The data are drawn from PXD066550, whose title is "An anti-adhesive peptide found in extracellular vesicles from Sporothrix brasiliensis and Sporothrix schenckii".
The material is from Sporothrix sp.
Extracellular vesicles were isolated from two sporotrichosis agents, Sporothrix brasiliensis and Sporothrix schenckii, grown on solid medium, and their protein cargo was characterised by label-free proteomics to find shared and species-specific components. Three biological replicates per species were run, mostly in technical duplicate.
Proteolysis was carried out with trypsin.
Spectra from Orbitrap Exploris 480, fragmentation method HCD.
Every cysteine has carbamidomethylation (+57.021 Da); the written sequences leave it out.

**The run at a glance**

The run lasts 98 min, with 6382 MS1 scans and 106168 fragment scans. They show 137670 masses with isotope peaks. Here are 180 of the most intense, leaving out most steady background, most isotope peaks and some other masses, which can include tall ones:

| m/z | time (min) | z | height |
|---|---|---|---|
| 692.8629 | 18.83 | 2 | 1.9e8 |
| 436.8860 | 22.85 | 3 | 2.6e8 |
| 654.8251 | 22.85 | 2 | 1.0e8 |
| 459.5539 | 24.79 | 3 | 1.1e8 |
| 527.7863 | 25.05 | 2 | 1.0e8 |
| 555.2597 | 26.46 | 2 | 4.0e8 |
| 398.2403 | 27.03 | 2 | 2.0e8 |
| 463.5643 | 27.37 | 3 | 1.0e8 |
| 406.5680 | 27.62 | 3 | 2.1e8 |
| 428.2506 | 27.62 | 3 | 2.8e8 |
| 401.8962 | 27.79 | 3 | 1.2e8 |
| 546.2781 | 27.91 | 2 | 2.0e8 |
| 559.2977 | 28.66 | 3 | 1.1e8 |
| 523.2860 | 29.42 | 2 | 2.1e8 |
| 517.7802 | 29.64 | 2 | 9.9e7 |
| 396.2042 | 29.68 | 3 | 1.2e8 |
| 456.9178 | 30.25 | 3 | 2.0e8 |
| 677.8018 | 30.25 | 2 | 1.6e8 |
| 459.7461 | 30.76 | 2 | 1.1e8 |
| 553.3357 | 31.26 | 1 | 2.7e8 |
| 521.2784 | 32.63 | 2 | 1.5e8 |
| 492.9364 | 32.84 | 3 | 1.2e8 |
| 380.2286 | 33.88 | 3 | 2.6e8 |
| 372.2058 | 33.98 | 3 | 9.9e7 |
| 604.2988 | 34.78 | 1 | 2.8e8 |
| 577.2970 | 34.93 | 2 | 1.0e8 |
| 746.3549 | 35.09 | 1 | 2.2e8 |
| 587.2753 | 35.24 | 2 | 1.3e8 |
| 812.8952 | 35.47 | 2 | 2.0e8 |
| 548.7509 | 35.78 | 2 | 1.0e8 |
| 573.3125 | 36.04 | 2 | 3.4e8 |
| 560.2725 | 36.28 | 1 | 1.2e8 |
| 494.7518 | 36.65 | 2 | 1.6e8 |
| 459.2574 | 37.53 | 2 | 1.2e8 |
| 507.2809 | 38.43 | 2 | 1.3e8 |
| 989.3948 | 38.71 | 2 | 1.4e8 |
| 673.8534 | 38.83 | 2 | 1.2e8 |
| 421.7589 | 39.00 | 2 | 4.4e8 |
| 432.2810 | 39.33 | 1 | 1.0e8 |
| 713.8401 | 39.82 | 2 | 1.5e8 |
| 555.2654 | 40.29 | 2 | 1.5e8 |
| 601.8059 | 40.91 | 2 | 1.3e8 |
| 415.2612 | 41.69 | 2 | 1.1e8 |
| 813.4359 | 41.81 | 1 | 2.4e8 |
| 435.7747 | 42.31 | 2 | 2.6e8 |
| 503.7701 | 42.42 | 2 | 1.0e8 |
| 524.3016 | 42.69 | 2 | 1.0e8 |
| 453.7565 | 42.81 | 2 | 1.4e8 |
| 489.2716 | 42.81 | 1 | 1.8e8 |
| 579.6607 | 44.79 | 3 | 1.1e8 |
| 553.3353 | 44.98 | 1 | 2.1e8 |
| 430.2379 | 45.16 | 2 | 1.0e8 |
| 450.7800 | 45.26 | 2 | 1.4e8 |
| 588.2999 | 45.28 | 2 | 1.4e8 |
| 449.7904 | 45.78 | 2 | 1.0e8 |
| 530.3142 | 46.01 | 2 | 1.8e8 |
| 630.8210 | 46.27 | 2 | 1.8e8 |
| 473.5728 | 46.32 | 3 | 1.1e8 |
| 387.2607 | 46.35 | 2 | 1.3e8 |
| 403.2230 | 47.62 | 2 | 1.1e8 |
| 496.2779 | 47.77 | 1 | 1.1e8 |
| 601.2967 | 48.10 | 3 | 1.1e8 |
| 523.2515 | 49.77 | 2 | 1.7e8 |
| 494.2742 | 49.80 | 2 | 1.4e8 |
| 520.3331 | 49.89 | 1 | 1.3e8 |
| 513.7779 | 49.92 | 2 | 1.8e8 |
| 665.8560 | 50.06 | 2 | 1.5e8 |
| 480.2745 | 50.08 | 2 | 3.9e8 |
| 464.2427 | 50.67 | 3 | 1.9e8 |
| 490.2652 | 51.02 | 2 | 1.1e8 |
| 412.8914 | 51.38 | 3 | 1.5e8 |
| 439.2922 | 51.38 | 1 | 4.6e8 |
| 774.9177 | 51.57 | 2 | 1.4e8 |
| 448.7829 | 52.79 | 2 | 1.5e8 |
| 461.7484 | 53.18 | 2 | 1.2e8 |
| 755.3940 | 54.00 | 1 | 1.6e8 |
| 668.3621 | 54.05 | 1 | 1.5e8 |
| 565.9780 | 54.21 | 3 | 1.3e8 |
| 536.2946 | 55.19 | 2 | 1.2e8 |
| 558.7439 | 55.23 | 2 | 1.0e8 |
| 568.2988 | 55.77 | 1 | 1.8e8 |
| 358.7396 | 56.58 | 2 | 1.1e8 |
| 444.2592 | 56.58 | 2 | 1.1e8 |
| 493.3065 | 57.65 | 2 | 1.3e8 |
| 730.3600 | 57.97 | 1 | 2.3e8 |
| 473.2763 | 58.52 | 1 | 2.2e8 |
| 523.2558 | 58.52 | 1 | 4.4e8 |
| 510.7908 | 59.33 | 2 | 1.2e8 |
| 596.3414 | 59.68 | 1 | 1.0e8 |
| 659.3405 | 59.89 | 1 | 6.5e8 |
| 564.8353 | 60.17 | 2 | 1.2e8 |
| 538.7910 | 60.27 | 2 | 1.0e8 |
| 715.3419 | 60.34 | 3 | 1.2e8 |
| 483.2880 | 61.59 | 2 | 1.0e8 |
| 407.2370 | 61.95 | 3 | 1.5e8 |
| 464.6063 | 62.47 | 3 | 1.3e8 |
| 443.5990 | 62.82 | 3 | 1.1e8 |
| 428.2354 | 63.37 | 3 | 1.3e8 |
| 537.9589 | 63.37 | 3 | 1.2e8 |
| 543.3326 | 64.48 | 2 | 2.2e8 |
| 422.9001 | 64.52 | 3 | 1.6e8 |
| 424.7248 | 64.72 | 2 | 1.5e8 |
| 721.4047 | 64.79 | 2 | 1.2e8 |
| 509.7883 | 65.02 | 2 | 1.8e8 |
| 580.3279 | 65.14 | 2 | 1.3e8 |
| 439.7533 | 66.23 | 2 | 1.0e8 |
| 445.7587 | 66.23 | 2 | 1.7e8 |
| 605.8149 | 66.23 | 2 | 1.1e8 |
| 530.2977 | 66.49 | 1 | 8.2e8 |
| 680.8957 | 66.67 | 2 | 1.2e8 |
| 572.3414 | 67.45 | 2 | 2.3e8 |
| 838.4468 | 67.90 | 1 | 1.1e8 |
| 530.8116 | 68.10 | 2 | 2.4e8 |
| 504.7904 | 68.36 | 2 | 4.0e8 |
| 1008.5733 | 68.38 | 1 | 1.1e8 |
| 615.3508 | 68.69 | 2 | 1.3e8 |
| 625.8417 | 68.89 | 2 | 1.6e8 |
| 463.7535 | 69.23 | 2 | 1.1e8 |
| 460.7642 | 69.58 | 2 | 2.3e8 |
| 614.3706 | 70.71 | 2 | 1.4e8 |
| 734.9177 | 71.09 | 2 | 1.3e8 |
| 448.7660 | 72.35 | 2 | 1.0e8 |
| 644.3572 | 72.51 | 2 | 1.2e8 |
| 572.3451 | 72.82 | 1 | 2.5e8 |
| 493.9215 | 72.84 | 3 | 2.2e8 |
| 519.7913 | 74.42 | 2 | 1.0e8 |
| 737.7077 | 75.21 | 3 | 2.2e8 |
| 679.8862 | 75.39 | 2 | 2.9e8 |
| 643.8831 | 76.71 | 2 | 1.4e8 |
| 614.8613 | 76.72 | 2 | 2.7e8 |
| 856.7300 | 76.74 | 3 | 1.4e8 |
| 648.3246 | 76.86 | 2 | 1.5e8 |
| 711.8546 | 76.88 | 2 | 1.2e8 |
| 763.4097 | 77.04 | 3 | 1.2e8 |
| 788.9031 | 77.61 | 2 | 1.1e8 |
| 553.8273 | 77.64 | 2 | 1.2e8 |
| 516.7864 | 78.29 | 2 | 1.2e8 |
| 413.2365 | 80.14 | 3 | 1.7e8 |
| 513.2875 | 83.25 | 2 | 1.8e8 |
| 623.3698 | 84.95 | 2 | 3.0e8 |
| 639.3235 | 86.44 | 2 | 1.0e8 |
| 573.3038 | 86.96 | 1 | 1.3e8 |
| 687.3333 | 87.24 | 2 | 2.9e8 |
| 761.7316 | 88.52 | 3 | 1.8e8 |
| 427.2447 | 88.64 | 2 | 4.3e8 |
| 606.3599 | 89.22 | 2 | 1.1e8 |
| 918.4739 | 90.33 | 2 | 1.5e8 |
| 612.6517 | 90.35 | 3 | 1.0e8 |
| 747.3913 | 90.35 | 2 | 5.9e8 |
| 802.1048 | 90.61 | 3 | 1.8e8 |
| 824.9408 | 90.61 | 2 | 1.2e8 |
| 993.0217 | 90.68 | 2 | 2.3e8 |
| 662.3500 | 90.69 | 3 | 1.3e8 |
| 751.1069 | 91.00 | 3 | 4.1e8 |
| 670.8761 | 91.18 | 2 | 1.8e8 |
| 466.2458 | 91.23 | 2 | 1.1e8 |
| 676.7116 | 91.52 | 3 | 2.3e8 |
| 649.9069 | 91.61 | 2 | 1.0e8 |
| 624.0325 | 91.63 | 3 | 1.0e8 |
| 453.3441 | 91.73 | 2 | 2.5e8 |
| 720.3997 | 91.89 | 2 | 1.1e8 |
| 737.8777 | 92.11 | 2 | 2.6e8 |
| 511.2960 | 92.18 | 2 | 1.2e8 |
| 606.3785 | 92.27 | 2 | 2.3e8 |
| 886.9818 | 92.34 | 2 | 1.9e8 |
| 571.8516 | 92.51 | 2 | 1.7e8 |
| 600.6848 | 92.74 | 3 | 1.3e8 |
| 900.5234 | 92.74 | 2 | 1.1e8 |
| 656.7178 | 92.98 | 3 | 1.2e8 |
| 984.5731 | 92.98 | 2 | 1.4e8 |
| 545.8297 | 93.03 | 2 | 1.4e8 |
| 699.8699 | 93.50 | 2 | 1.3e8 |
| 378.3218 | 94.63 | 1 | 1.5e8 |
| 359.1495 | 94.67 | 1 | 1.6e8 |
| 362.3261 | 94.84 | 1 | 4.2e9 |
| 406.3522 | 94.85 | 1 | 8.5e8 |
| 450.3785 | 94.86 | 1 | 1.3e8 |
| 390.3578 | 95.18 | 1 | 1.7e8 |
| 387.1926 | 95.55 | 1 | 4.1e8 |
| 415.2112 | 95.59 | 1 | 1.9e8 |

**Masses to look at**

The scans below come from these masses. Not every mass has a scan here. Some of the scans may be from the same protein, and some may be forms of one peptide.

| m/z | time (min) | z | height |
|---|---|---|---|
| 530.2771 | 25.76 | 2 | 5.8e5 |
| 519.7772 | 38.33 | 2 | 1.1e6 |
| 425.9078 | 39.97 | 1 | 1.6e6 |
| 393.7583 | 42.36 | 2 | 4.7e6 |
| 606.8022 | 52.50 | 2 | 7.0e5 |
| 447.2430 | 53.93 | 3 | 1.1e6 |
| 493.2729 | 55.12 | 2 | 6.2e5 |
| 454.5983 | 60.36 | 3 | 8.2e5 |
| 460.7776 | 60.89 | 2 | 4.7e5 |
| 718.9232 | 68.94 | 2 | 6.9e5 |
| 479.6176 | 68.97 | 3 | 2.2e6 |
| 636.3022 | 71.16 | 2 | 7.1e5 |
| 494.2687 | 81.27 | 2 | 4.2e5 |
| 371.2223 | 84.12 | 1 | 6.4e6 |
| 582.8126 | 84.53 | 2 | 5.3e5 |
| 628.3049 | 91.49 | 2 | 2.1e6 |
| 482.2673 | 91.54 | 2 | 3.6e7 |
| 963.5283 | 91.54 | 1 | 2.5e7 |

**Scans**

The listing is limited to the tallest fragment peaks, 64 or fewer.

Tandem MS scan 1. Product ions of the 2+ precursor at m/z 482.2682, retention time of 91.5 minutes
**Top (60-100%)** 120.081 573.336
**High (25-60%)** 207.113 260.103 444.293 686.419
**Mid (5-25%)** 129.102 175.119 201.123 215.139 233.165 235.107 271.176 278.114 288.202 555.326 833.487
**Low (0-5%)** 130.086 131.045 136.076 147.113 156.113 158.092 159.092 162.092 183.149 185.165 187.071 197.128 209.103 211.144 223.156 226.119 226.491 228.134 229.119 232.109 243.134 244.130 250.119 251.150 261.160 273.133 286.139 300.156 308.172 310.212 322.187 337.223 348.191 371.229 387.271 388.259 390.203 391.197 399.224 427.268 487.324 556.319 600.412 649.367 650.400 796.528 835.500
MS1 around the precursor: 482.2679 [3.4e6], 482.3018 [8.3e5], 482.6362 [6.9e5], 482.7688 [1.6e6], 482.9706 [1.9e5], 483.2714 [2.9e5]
Matched peaks: 175.12 [y1] | 288.20 [y2] | 387.27 [y3] | 444.29 [y4] | 573.34 [y5] | 686.42 [y6] | 833.49 [y7] | 131.05 [b1] | 278.11 [b2] | 391.20 [b3] | 158.09 [y1-NH3] | 271.18 [y2-NH3] | 427.27 [y4-NH3] | 555.33 [y5-H2O] | 260.10 [b2-H2O] | 250.12 [a2] | 187.07 [int(EG)] | 215.14 [int(LE-CO)] | 233.17 [int(FL-CO)] | 243.13 [int(LE)] | 261.16 [int(FL)] | 286.14 [int(EGV)] | 300.16 [int(LEG)] | 390.20 [int(FLE)] | 399.22 [int(LEGV)] | 120.08 [imm F]
Shortlist:
#1 [Carbamyl]-SFLEGVIR [90%]
Protein: Histone H4 (HHF1_2, A0ABP0D212, Sporothrix eucalyptigena)

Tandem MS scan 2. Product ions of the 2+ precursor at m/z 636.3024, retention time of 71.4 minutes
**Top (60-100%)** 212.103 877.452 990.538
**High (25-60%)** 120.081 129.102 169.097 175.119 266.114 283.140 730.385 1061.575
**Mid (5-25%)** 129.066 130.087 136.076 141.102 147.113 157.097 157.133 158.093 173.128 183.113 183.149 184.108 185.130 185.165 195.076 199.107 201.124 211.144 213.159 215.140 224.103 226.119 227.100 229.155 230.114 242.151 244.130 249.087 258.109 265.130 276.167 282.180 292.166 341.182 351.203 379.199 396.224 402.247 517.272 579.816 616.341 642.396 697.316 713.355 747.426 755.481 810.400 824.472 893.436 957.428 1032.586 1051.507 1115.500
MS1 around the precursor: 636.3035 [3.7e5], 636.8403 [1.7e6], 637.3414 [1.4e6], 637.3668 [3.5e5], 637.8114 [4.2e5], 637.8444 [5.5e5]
Matched peaks: 175.12 [y1] | 276.17 [y2] | 697.32 [y5] | 810.40 [y6] | 957.43 [y7] | 1115.50 [y9] | 157.10 [b1] | 244.13 [b2] | 158.09 [y1-NH3] | 893.44 [y7-CH4SO] | 1051.51 [y9-CH4SO] | 226.12 [b2-H2O] | 129.10 [a1] | 136.08 [imm Y]
Shortlist:
#1 [Carbamyl]-ISAM[Oxidation]IYEETR [85%]
Protein: Histone H4 (HHF1_2, A0ABP0D212, Sporothrix eucalyptigena)

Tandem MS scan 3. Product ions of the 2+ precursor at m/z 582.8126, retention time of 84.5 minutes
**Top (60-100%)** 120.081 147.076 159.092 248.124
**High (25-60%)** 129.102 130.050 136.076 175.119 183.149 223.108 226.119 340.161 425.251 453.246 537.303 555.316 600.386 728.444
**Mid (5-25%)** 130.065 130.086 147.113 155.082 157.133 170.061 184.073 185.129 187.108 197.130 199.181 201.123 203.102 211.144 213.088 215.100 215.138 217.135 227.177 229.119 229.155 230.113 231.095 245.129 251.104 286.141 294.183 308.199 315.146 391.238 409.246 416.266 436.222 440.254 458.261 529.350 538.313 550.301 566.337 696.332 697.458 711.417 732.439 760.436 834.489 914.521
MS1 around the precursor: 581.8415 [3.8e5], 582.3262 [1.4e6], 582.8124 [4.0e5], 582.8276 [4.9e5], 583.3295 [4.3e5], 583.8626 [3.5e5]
Matched peaks: 175.12 [y1] | 416.27 [y3] | 529.35 [y4] | 600.39 [y5] | 728.44 [y6] | 914.52 [y7] | 251.10 [b2] | 711.42 [y6-NH3] | 223.11 [a2] | 136.08 [imm Y] | 159.09 [imm W]
Shortlist:
#1 SYWQALLQR [99%]
Protein: a variant or close relative of FAD-dependent oxidoreductase 2 FAD-binding domain-containing protein (SEUCBS140593_008695, A0ABP0CPG6, Sporothrix eucalyptigena)

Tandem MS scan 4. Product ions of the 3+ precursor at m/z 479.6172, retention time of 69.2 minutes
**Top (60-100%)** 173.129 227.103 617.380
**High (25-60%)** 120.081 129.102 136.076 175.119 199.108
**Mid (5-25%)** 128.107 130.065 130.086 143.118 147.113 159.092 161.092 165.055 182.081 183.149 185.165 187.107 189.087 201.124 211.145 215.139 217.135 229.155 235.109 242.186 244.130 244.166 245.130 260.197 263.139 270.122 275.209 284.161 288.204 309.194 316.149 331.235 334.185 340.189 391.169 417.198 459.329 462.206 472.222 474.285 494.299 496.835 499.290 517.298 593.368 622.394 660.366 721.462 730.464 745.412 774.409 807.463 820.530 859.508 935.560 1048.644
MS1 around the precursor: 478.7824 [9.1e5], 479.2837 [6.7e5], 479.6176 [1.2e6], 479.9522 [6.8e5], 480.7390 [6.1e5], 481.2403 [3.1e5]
Matched peaks: 147.11 [y1] | 260.20 [y2] | 331.24 [y3] | 494.30 [y4] | 593.37 [y5] | 807.46 [y7] | 517.30 [b5] | 745.41 [b7] | 129.10 [y1-H2O] | 130.09 [y1-NH3] | 242.19 [y2-H2O] | 499.29 [b5-H2O] | 136.08 [imm Y]
Shortlist:
#1 KTVTSLDVVYALK [99%]
Protein: Histone H4 (HHF1_2, A0ABP0D212, Sporothrix eucalyptigena)

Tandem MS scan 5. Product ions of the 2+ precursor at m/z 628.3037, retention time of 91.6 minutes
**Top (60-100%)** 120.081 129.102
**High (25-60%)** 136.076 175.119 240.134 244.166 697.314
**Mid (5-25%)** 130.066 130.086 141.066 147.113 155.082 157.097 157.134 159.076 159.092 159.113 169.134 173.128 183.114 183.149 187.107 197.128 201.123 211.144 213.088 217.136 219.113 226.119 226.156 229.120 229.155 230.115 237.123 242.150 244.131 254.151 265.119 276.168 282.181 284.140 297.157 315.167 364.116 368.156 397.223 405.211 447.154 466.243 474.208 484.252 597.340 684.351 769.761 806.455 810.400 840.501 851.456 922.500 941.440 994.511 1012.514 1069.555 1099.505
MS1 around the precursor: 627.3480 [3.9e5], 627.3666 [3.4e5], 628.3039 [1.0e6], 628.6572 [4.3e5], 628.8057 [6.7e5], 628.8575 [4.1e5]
Against scan 2, this peptide measures about 16.00 Da lighter. The peaks in common include scan 2's b1, b2, y1, y2, y5 and y6. Moved by the same mass: that scan's y7 to 941.44, y9 to 1099.51.
Matched peaks: 175.12 [y1] | 276.17 [y2] | 405.21 [y3] | 697.31 [y5] | 810.40 [y6] | 941.44 [y7] | 1099.51 [y9] | 157.10 [b1] | 244.13 [b2] | 315.17 [b3] | 226.12 [b2-H2O] | 297.16 [b3-H2O] | 129.10 [a1] | 136.08 [imm Y]
Shortlist:
#1 [Carbamyl]-ISAMIYEETR [85%]
Protein: Histone H4 (HHF1_2, A0ABP0D212, Sporothrix eucalyptigena)

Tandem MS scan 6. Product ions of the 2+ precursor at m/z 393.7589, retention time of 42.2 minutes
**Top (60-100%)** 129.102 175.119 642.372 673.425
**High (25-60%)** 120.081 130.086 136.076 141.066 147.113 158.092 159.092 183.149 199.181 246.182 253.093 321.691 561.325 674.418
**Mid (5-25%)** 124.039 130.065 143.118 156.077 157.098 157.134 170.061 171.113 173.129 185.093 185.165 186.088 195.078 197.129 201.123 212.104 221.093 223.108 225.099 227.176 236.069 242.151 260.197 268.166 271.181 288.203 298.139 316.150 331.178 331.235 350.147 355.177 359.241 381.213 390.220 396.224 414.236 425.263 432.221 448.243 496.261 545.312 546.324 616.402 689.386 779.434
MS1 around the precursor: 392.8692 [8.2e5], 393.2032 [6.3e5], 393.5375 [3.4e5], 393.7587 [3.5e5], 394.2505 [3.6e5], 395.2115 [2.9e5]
Matched peaks: 147.11 [y1] | 260.20 [y2] | 331.24 [y3] | 616.40 [y6] | 673.43 [y7] | 171.11 [b2] | 242.15 [b3] | 129.10 [y1-H2O] | 130.09 [y1-NH3] | 143.12 [a2]
Shortlist:
#1 IGALTAIK [99%]
Protein: Translocase of the inner membrane (TIM17, A0ABP0AUX2, Sporothrix eucalyptigena)

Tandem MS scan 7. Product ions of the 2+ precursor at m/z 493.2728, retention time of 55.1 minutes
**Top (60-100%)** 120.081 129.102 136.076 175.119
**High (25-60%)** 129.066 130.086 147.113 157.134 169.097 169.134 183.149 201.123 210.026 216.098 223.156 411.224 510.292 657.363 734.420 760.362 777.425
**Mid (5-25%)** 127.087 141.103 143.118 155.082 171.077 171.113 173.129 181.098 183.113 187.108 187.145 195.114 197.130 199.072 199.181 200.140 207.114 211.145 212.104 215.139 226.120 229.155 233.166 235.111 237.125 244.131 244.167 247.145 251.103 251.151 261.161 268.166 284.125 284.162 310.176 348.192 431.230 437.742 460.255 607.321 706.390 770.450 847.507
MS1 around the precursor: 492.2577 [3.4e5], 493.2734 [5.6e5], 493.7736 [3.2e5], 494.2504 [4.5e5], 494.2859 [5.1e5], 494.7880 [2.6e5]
Matched peaks: 147.11 [y1] | 310.18 [y2] | 411.22 [y3] | 510.29 [y4] | 657.36 [y5] | 770.45 [y6] | 216.10 [b2] | 129.10 [y1-H2O] | 130.09 [y1-NH3] | 199.07 [b2-NH3] | 348.19 [int(FVT)] | 120.08 [imm F] | 136.08 [imm Y]
Shortlist:
#1 TNLFVTYK [99%]
Protein: PAN2-PAN3 deadenylation complex subunit PAN3 (PAN3, A0ABP0BET1, Sporothrix eucalyptigena)

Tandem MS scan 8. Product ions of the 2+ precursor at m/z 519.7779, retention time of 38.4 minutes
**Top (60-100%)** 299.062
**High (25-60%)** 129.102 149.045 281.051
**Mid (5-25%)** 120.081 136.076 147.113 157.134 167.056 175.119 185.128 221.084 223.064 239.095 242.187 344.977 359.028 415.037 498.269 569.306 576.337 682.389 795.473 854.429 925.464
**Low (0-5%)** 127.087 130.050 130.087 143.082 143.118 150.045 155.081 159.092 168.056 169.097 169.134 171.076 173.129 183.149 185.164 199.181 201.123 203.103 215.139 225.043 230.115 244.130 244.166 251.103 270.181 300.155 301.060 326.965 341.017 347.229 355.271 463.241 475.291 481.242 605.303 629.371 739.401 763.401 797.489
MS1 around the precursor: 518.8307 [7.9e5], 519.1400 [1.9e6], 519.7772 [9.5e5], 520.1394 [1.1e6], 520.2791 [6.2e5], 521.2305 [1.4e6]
Matched peaks: 147.11 [y1] | 347.23 [y3] | 475.29 [y5] | 576.34 [y6] | 739.40 [y7] | 854.43 [y8] | 925.46 [y9] | 463.24 [y9^2] | 185.13 [b2] | 300.16 [b3] | 129.10 [y1-H2O] | 130.09 [y1-NH3] | 242.19 [y2-H2O] | 157.13 [a2] | 136.08 [imm Y]
Shortlist:
#1 LADYTGASLK [99%]
Protein: 60S ribosome subunit biogenesis protein NIP7 (NIP7, A0ABP0CB67, Sporothrix eucalyptigena)

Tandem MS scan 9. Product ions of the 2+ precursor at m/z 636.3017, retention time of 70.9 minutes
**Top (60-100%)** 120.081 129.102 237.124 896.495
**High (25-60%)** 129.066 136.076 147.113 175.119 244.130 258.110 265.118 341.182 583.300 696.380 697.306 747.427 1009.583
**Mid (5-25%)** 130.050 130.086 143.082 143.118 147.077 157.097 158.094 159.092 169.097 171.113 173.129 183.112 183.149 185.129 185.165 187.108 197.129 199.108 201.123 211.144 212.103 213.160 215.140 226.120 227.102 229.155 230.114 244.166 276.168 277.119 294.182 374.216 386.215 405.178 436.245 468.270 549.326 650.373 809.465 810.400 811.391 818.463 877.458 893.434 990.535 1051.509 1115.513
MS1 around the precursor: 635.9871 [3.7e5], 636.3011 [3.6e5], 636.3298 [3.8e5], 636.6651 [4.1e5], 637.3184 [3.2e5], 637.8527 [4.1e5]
The same precursor as scan 2. The peaks in common include scan 2's b1, b2, y1, y2, y5, y6 and y9.
Matched peaks: 175.12 [y1] | 276.17 [y2] | 697.31 [y5] | 810.40 [y6] | 1115.51 [y9] | 157.10 [b1] | 244.13 [b2] | 158.09 [y1-NH3] | 893.43 [y7-CH4SO] | 1051.51 [y9-CH4SO] | 226.12 [b2-H2O] | 129.10 [a1] | 136.08 [imm Y]
Shortlist:
#1 [Carbamyl]-ISAM[Oxidation]IYEETR [85%]
Protein: Histone H4 (HHF1_2, A0ABP0D212, Sporothrix eucalyptigena)

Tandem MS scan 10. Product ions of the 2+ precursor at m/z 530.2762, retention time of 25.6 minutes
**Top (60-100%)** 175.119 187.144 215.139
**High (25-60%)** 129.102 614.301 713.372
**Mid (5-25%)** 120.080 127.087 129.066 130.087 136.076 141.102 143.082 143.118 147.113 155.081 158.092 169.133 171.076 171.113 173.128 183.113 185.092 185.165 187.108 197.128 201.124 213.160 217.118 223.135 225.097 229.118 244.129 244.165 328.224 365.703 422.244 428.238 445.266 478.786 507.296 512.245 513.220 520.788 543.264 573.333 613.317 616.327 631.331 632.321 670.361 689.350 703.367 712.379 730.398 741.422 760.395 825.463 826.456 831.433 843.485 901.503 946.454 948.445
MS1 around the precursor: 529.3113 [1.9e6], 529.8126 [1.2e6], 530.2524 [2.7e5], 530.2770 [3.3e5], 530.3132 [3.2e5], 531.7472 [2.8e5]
Matched peaks: 175.12 [y1] | 703.37 [y6] | 760.40 [y7] | 831.43 [y8] | 946.45 [y9] | 229.12 [b2] | 158.09 [y1-NH3] | 201.12 [a2]
Shortlist:
#1 LDAGSNEVVR [99%]
Protein: PAN2-PAN3 deadenylation complex subunit PAN3 (PAN3, A0ABP0BET1, Sporothrix eucalyptigena)

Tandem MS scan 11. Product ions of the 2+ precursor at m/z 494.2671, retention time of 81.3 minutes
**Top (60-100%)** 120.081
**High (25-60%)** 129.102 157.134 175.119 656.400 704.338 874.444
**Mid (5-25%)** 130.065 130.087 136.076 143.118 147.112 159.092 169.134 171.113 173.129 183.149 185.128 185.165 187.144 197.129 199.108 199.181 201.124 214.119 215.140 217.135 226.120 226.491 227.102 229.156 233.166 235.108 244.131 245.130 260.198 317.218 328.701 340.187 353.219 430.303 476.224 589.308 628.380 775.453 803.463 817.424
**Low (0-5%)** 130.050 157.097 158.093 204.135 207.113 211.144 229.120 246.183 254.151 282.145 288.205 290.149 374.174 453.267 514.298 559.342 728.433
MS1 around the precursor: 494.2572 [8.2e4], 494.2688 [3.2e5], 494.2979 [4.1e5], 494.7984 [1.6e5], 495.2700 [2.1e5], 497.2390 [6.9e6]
Matched peaks: 175.12 [y1] | 290.15 [y2] | 476.22 [y3] | 589.31 [y4] | 704.34 [y5] | 817.42 [y6] | 874.44 [y7] | 171.11 [b2] | 158.09 [y1-NH3] | 143.12 [a2] | 159.09 [imm W]
Shortlist:
#1 LGIDLWDR [99%]
Protein: Glycosyl transferase family 17 protein (SEUCBS140593_009850, A0ABP0CY97, Sporothrix eucalyptigena)

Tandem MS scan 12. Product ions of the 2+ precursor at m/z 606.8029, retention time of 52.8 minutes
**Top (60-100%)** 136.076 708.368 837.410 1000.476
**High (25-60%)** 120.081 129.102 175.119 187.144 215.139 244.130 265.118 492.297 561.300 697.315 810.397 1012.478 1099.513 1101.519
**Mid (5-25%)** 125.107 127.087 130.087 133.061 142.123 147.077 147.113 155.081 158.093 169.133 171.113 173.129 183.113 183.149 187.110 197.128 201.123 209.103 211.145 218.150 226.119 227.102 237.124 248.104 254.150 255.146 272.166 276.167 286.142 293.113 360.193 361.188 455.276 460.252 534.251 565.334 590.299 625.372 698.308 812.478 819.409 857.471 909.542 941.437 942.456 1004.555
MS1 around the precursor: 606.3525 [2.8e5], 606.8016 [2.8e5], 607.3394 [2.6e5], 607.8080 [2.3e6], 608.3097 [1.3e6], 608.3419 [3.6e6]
Compared with scan 5, the neutral mass is about 43.00 Da lighter. Recurring here: that scan's y1, y2, y5, y6, y7 and y9. Moved by the same mass: that scan's b2 to 201.12.
Matched peaks: 175.12 [y1] | 276.17 [y2] | 534.25 [y4] | 697.32 [y5] | 810.40 [y6] | 941.44 [y7] | 1012.48 [y8] | 1099.51 [y9] | 201.12 [b2] | 158.09 [y1-NH3] | 183.11 [b2-H2O] | 254.15 [b3-H2O] | 173.13 [a2] | 136.08 [imm Y]
Shortlist:
#1 ISAMIYEETR [99%]
Protein: Histone H4 (HHF1_2, A0ABP0D212, Sporothrix eucalyptigena)

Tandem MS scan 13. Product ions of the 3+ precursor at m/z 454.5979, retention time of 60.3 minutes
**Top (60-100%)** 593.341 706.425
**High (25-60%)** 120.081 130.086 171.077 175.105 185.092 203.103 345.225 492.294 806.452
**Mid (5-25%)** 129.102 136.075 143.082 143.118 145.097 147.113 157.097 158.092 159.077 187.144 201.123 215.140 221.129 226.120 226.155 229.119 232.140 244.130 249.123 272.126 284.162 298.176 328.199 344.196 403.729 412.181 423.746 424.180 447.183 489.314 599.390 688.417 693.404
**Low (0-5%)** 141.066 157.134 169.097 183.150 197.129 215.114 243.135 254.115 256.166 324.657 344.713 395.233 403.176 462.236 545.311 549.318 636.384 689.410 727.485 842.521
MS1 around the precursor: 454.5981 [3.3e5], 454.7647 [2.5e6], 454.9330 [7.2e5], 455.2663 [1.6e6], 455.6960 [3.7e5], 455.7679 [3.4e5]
Matched peaks: 599.39 [y5] | 727.49 [y6] | 842.52 [y7] | 249.12 [b2] | 158.09 [y1-NH3] | 221.13 [a2] | 120.08 [imm F]
Shortlist:
#1 TFTGLDKPLTIR [90%]
Protein: Glycosyl transferase family 17 protein (SEUCBS140593_009850, A0ABP0CY97, Sporothrix eucalyptigena)

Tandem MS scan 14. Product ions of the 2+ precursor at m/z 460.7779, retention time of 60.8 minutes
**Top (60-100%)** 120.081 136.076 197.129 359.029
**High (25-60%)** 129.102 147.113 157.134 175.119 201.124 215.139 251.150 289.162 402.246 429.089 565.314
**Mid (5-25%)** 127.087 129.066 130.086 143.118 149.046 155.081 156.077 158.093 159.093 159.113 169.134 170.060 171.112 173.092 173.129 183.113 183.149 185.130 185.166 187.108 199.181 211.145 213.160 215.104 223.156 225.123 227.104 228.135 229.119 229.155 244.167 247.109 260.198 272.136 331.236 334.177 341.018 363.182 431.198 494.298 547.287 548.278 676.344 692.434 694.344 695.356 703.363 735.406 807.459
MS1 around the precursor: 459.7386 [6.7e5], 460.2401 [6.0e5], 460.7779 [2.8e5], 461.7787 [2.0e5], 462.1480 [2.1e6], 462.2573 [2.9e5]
Compared with scan 4, the neutral mass is about 516.29 Da lighter. Recurring here: scan 4's y1, y2, y3, y4 and y7. Shifted by that mass: that scan's b7 to 229.12 (b2 here).
Matched peaks: 147.11 [y1] | 260.20 [y2] | 331.24 [y3] | 494.30 [y4] | 692.43 [y6] | 807.46 [y7] | 229.12 [b2] | 129.10 [y1-H2O] | 130.09 [y1-NH3] | 201.12 [a2] | 334.18 [int(VYA)] | 136.08 [imm Y]
Shortlist:
#1 LDVVYALK [90%]
Protein: Histone H4 (HHF1_2, A0ABP0D212, Sporothrix eucalyptigena)

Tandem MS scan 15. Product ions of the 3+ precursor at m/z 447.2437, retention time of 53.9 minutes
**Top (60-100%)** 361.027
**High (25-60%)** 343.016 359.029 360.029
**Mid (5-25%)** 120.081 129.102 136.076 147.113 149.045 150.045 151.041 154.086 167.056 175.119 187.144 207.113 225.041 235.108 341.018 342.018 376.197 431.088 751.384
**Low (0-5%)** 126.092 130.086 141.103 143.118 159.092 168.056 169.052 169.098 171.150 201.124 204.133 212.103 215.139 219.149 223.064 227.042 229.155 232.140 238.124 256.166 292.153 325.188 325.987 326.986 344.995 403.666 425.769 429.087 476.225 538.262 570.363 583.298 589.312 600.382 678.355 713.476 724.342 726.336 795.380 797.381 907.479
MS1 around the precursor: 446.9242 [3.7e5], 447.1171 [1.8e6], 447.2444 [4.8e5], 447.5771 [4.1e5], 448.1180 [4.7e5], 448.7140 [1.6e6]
Matched peaks: 175.12 [y1] | 232.14 [y2] | 583.30 [y5] | 292.15 [y5^2] | 751.38 [y7] | 376.20 [y7^2] | 907.48 [y9] | 235.11 [b2] | 207.11 [a2] | 120.08 [imm F]
Shortlist:
#1 SFVVGVPAHVDGR [50%]
Protein: FAD-dependent oxidoreductase 2 FAD-binding domain-containing protein (SEUCBS140593_008695, A0ABP0CPG6, Sporothrix eucalyptigena), if the peptide is right

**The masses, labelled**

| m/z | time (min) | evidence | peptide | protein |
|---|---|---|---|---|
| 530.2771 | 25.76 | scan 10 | LDAGSNEVVR | PAN3 |
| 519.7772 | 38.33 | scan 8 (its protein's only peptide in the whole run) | LADYTGASLK | NIP7 (rests on one peptide) |
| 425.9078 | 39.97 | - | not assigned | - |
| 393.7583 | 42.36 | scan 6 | IGALTAIK | TIM17 |
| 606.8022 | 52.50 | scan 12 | ISAMIYEETR | Histone H4 (A0ABP0D212) |
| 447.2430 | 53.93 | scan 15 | SFVVGVPAHVDGR (only a guess) | FAD-dependent oxidoreductase 2 FAD-binding domain-containing protein (A0ABP0CPG6), if the peptide is right |
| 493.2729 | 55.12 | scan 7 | TNLFVTYK | PAN3 |
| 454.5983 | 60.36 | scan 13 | TFTGLDKPLTIR | Glycosyl transferase family 17 protein (A0ABP0CY97) |
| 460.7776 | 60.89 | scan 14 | LDVVYALK | Histone H4 (A0ABP0D212) |
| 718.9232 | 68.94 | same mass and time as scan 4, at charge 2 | KTVTSLDVVYALK | Histone H4 (A0ABP0D212) |
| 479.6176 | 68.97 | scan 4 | KTVTSLDVVYALK | Histone H4 (A0ABP0D212) |
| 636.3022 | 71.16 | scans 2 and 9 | [Carbamyl]-ISAM[Oxidation]IYEETR | Histone H4 (A0ABP0D212) |
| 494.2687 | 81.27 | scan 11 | LGIDLWDR | Glycosyl transferase family 17 protein (A0ABP0CY97) |
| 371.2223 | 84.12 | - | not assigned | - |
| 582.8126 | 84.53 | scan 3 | SYWQALLQR | a variant or close relative of FAD-dependent oxidoreductase 2 FAD-binding domain-containing protein (A0ABP0CPG6) |
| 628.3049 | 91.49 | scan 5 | [Carbamyl]-ISAMIYEETR | Histone H4 (A0ABP0D212) |
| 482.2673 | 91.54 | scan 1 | [Carbamyl]-SFLEGVIR | Histone H4 (A0ABP0D212) |
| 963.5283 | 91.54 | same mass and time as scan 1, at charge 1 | [Carbamyl]-SFLEGVIR | Histone H4 (A0ABP0D212) |

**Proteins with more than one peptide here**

- Scans 1, 2, 4, 5, 9, 12 and 14: 4 peptides of Histone H4 (HHF1_2, A0ABP0D212, Sporothrix eucalyptigena). These scans cover residues 47-56, 61-68 and 80-92 of its 103 residues.
- Scans 7 and 10: 2 peptides of PAN2-PAN3 deadenylation complex subunit PAN3 (PAN3, A0ABP0BET1, Sporothrix eucalyptigena). These scans cover residues 733-742 and 750-757 of its 781 residues.
- Scans 11 and 13: 2 peptides of Glycosyl transferase family 17 protein (SEUCBS140593_009850, A0ABP0CY97, Sporothrix eucalyptigena). These scans cover residues 115-126 and 346-353 of its 395 residues.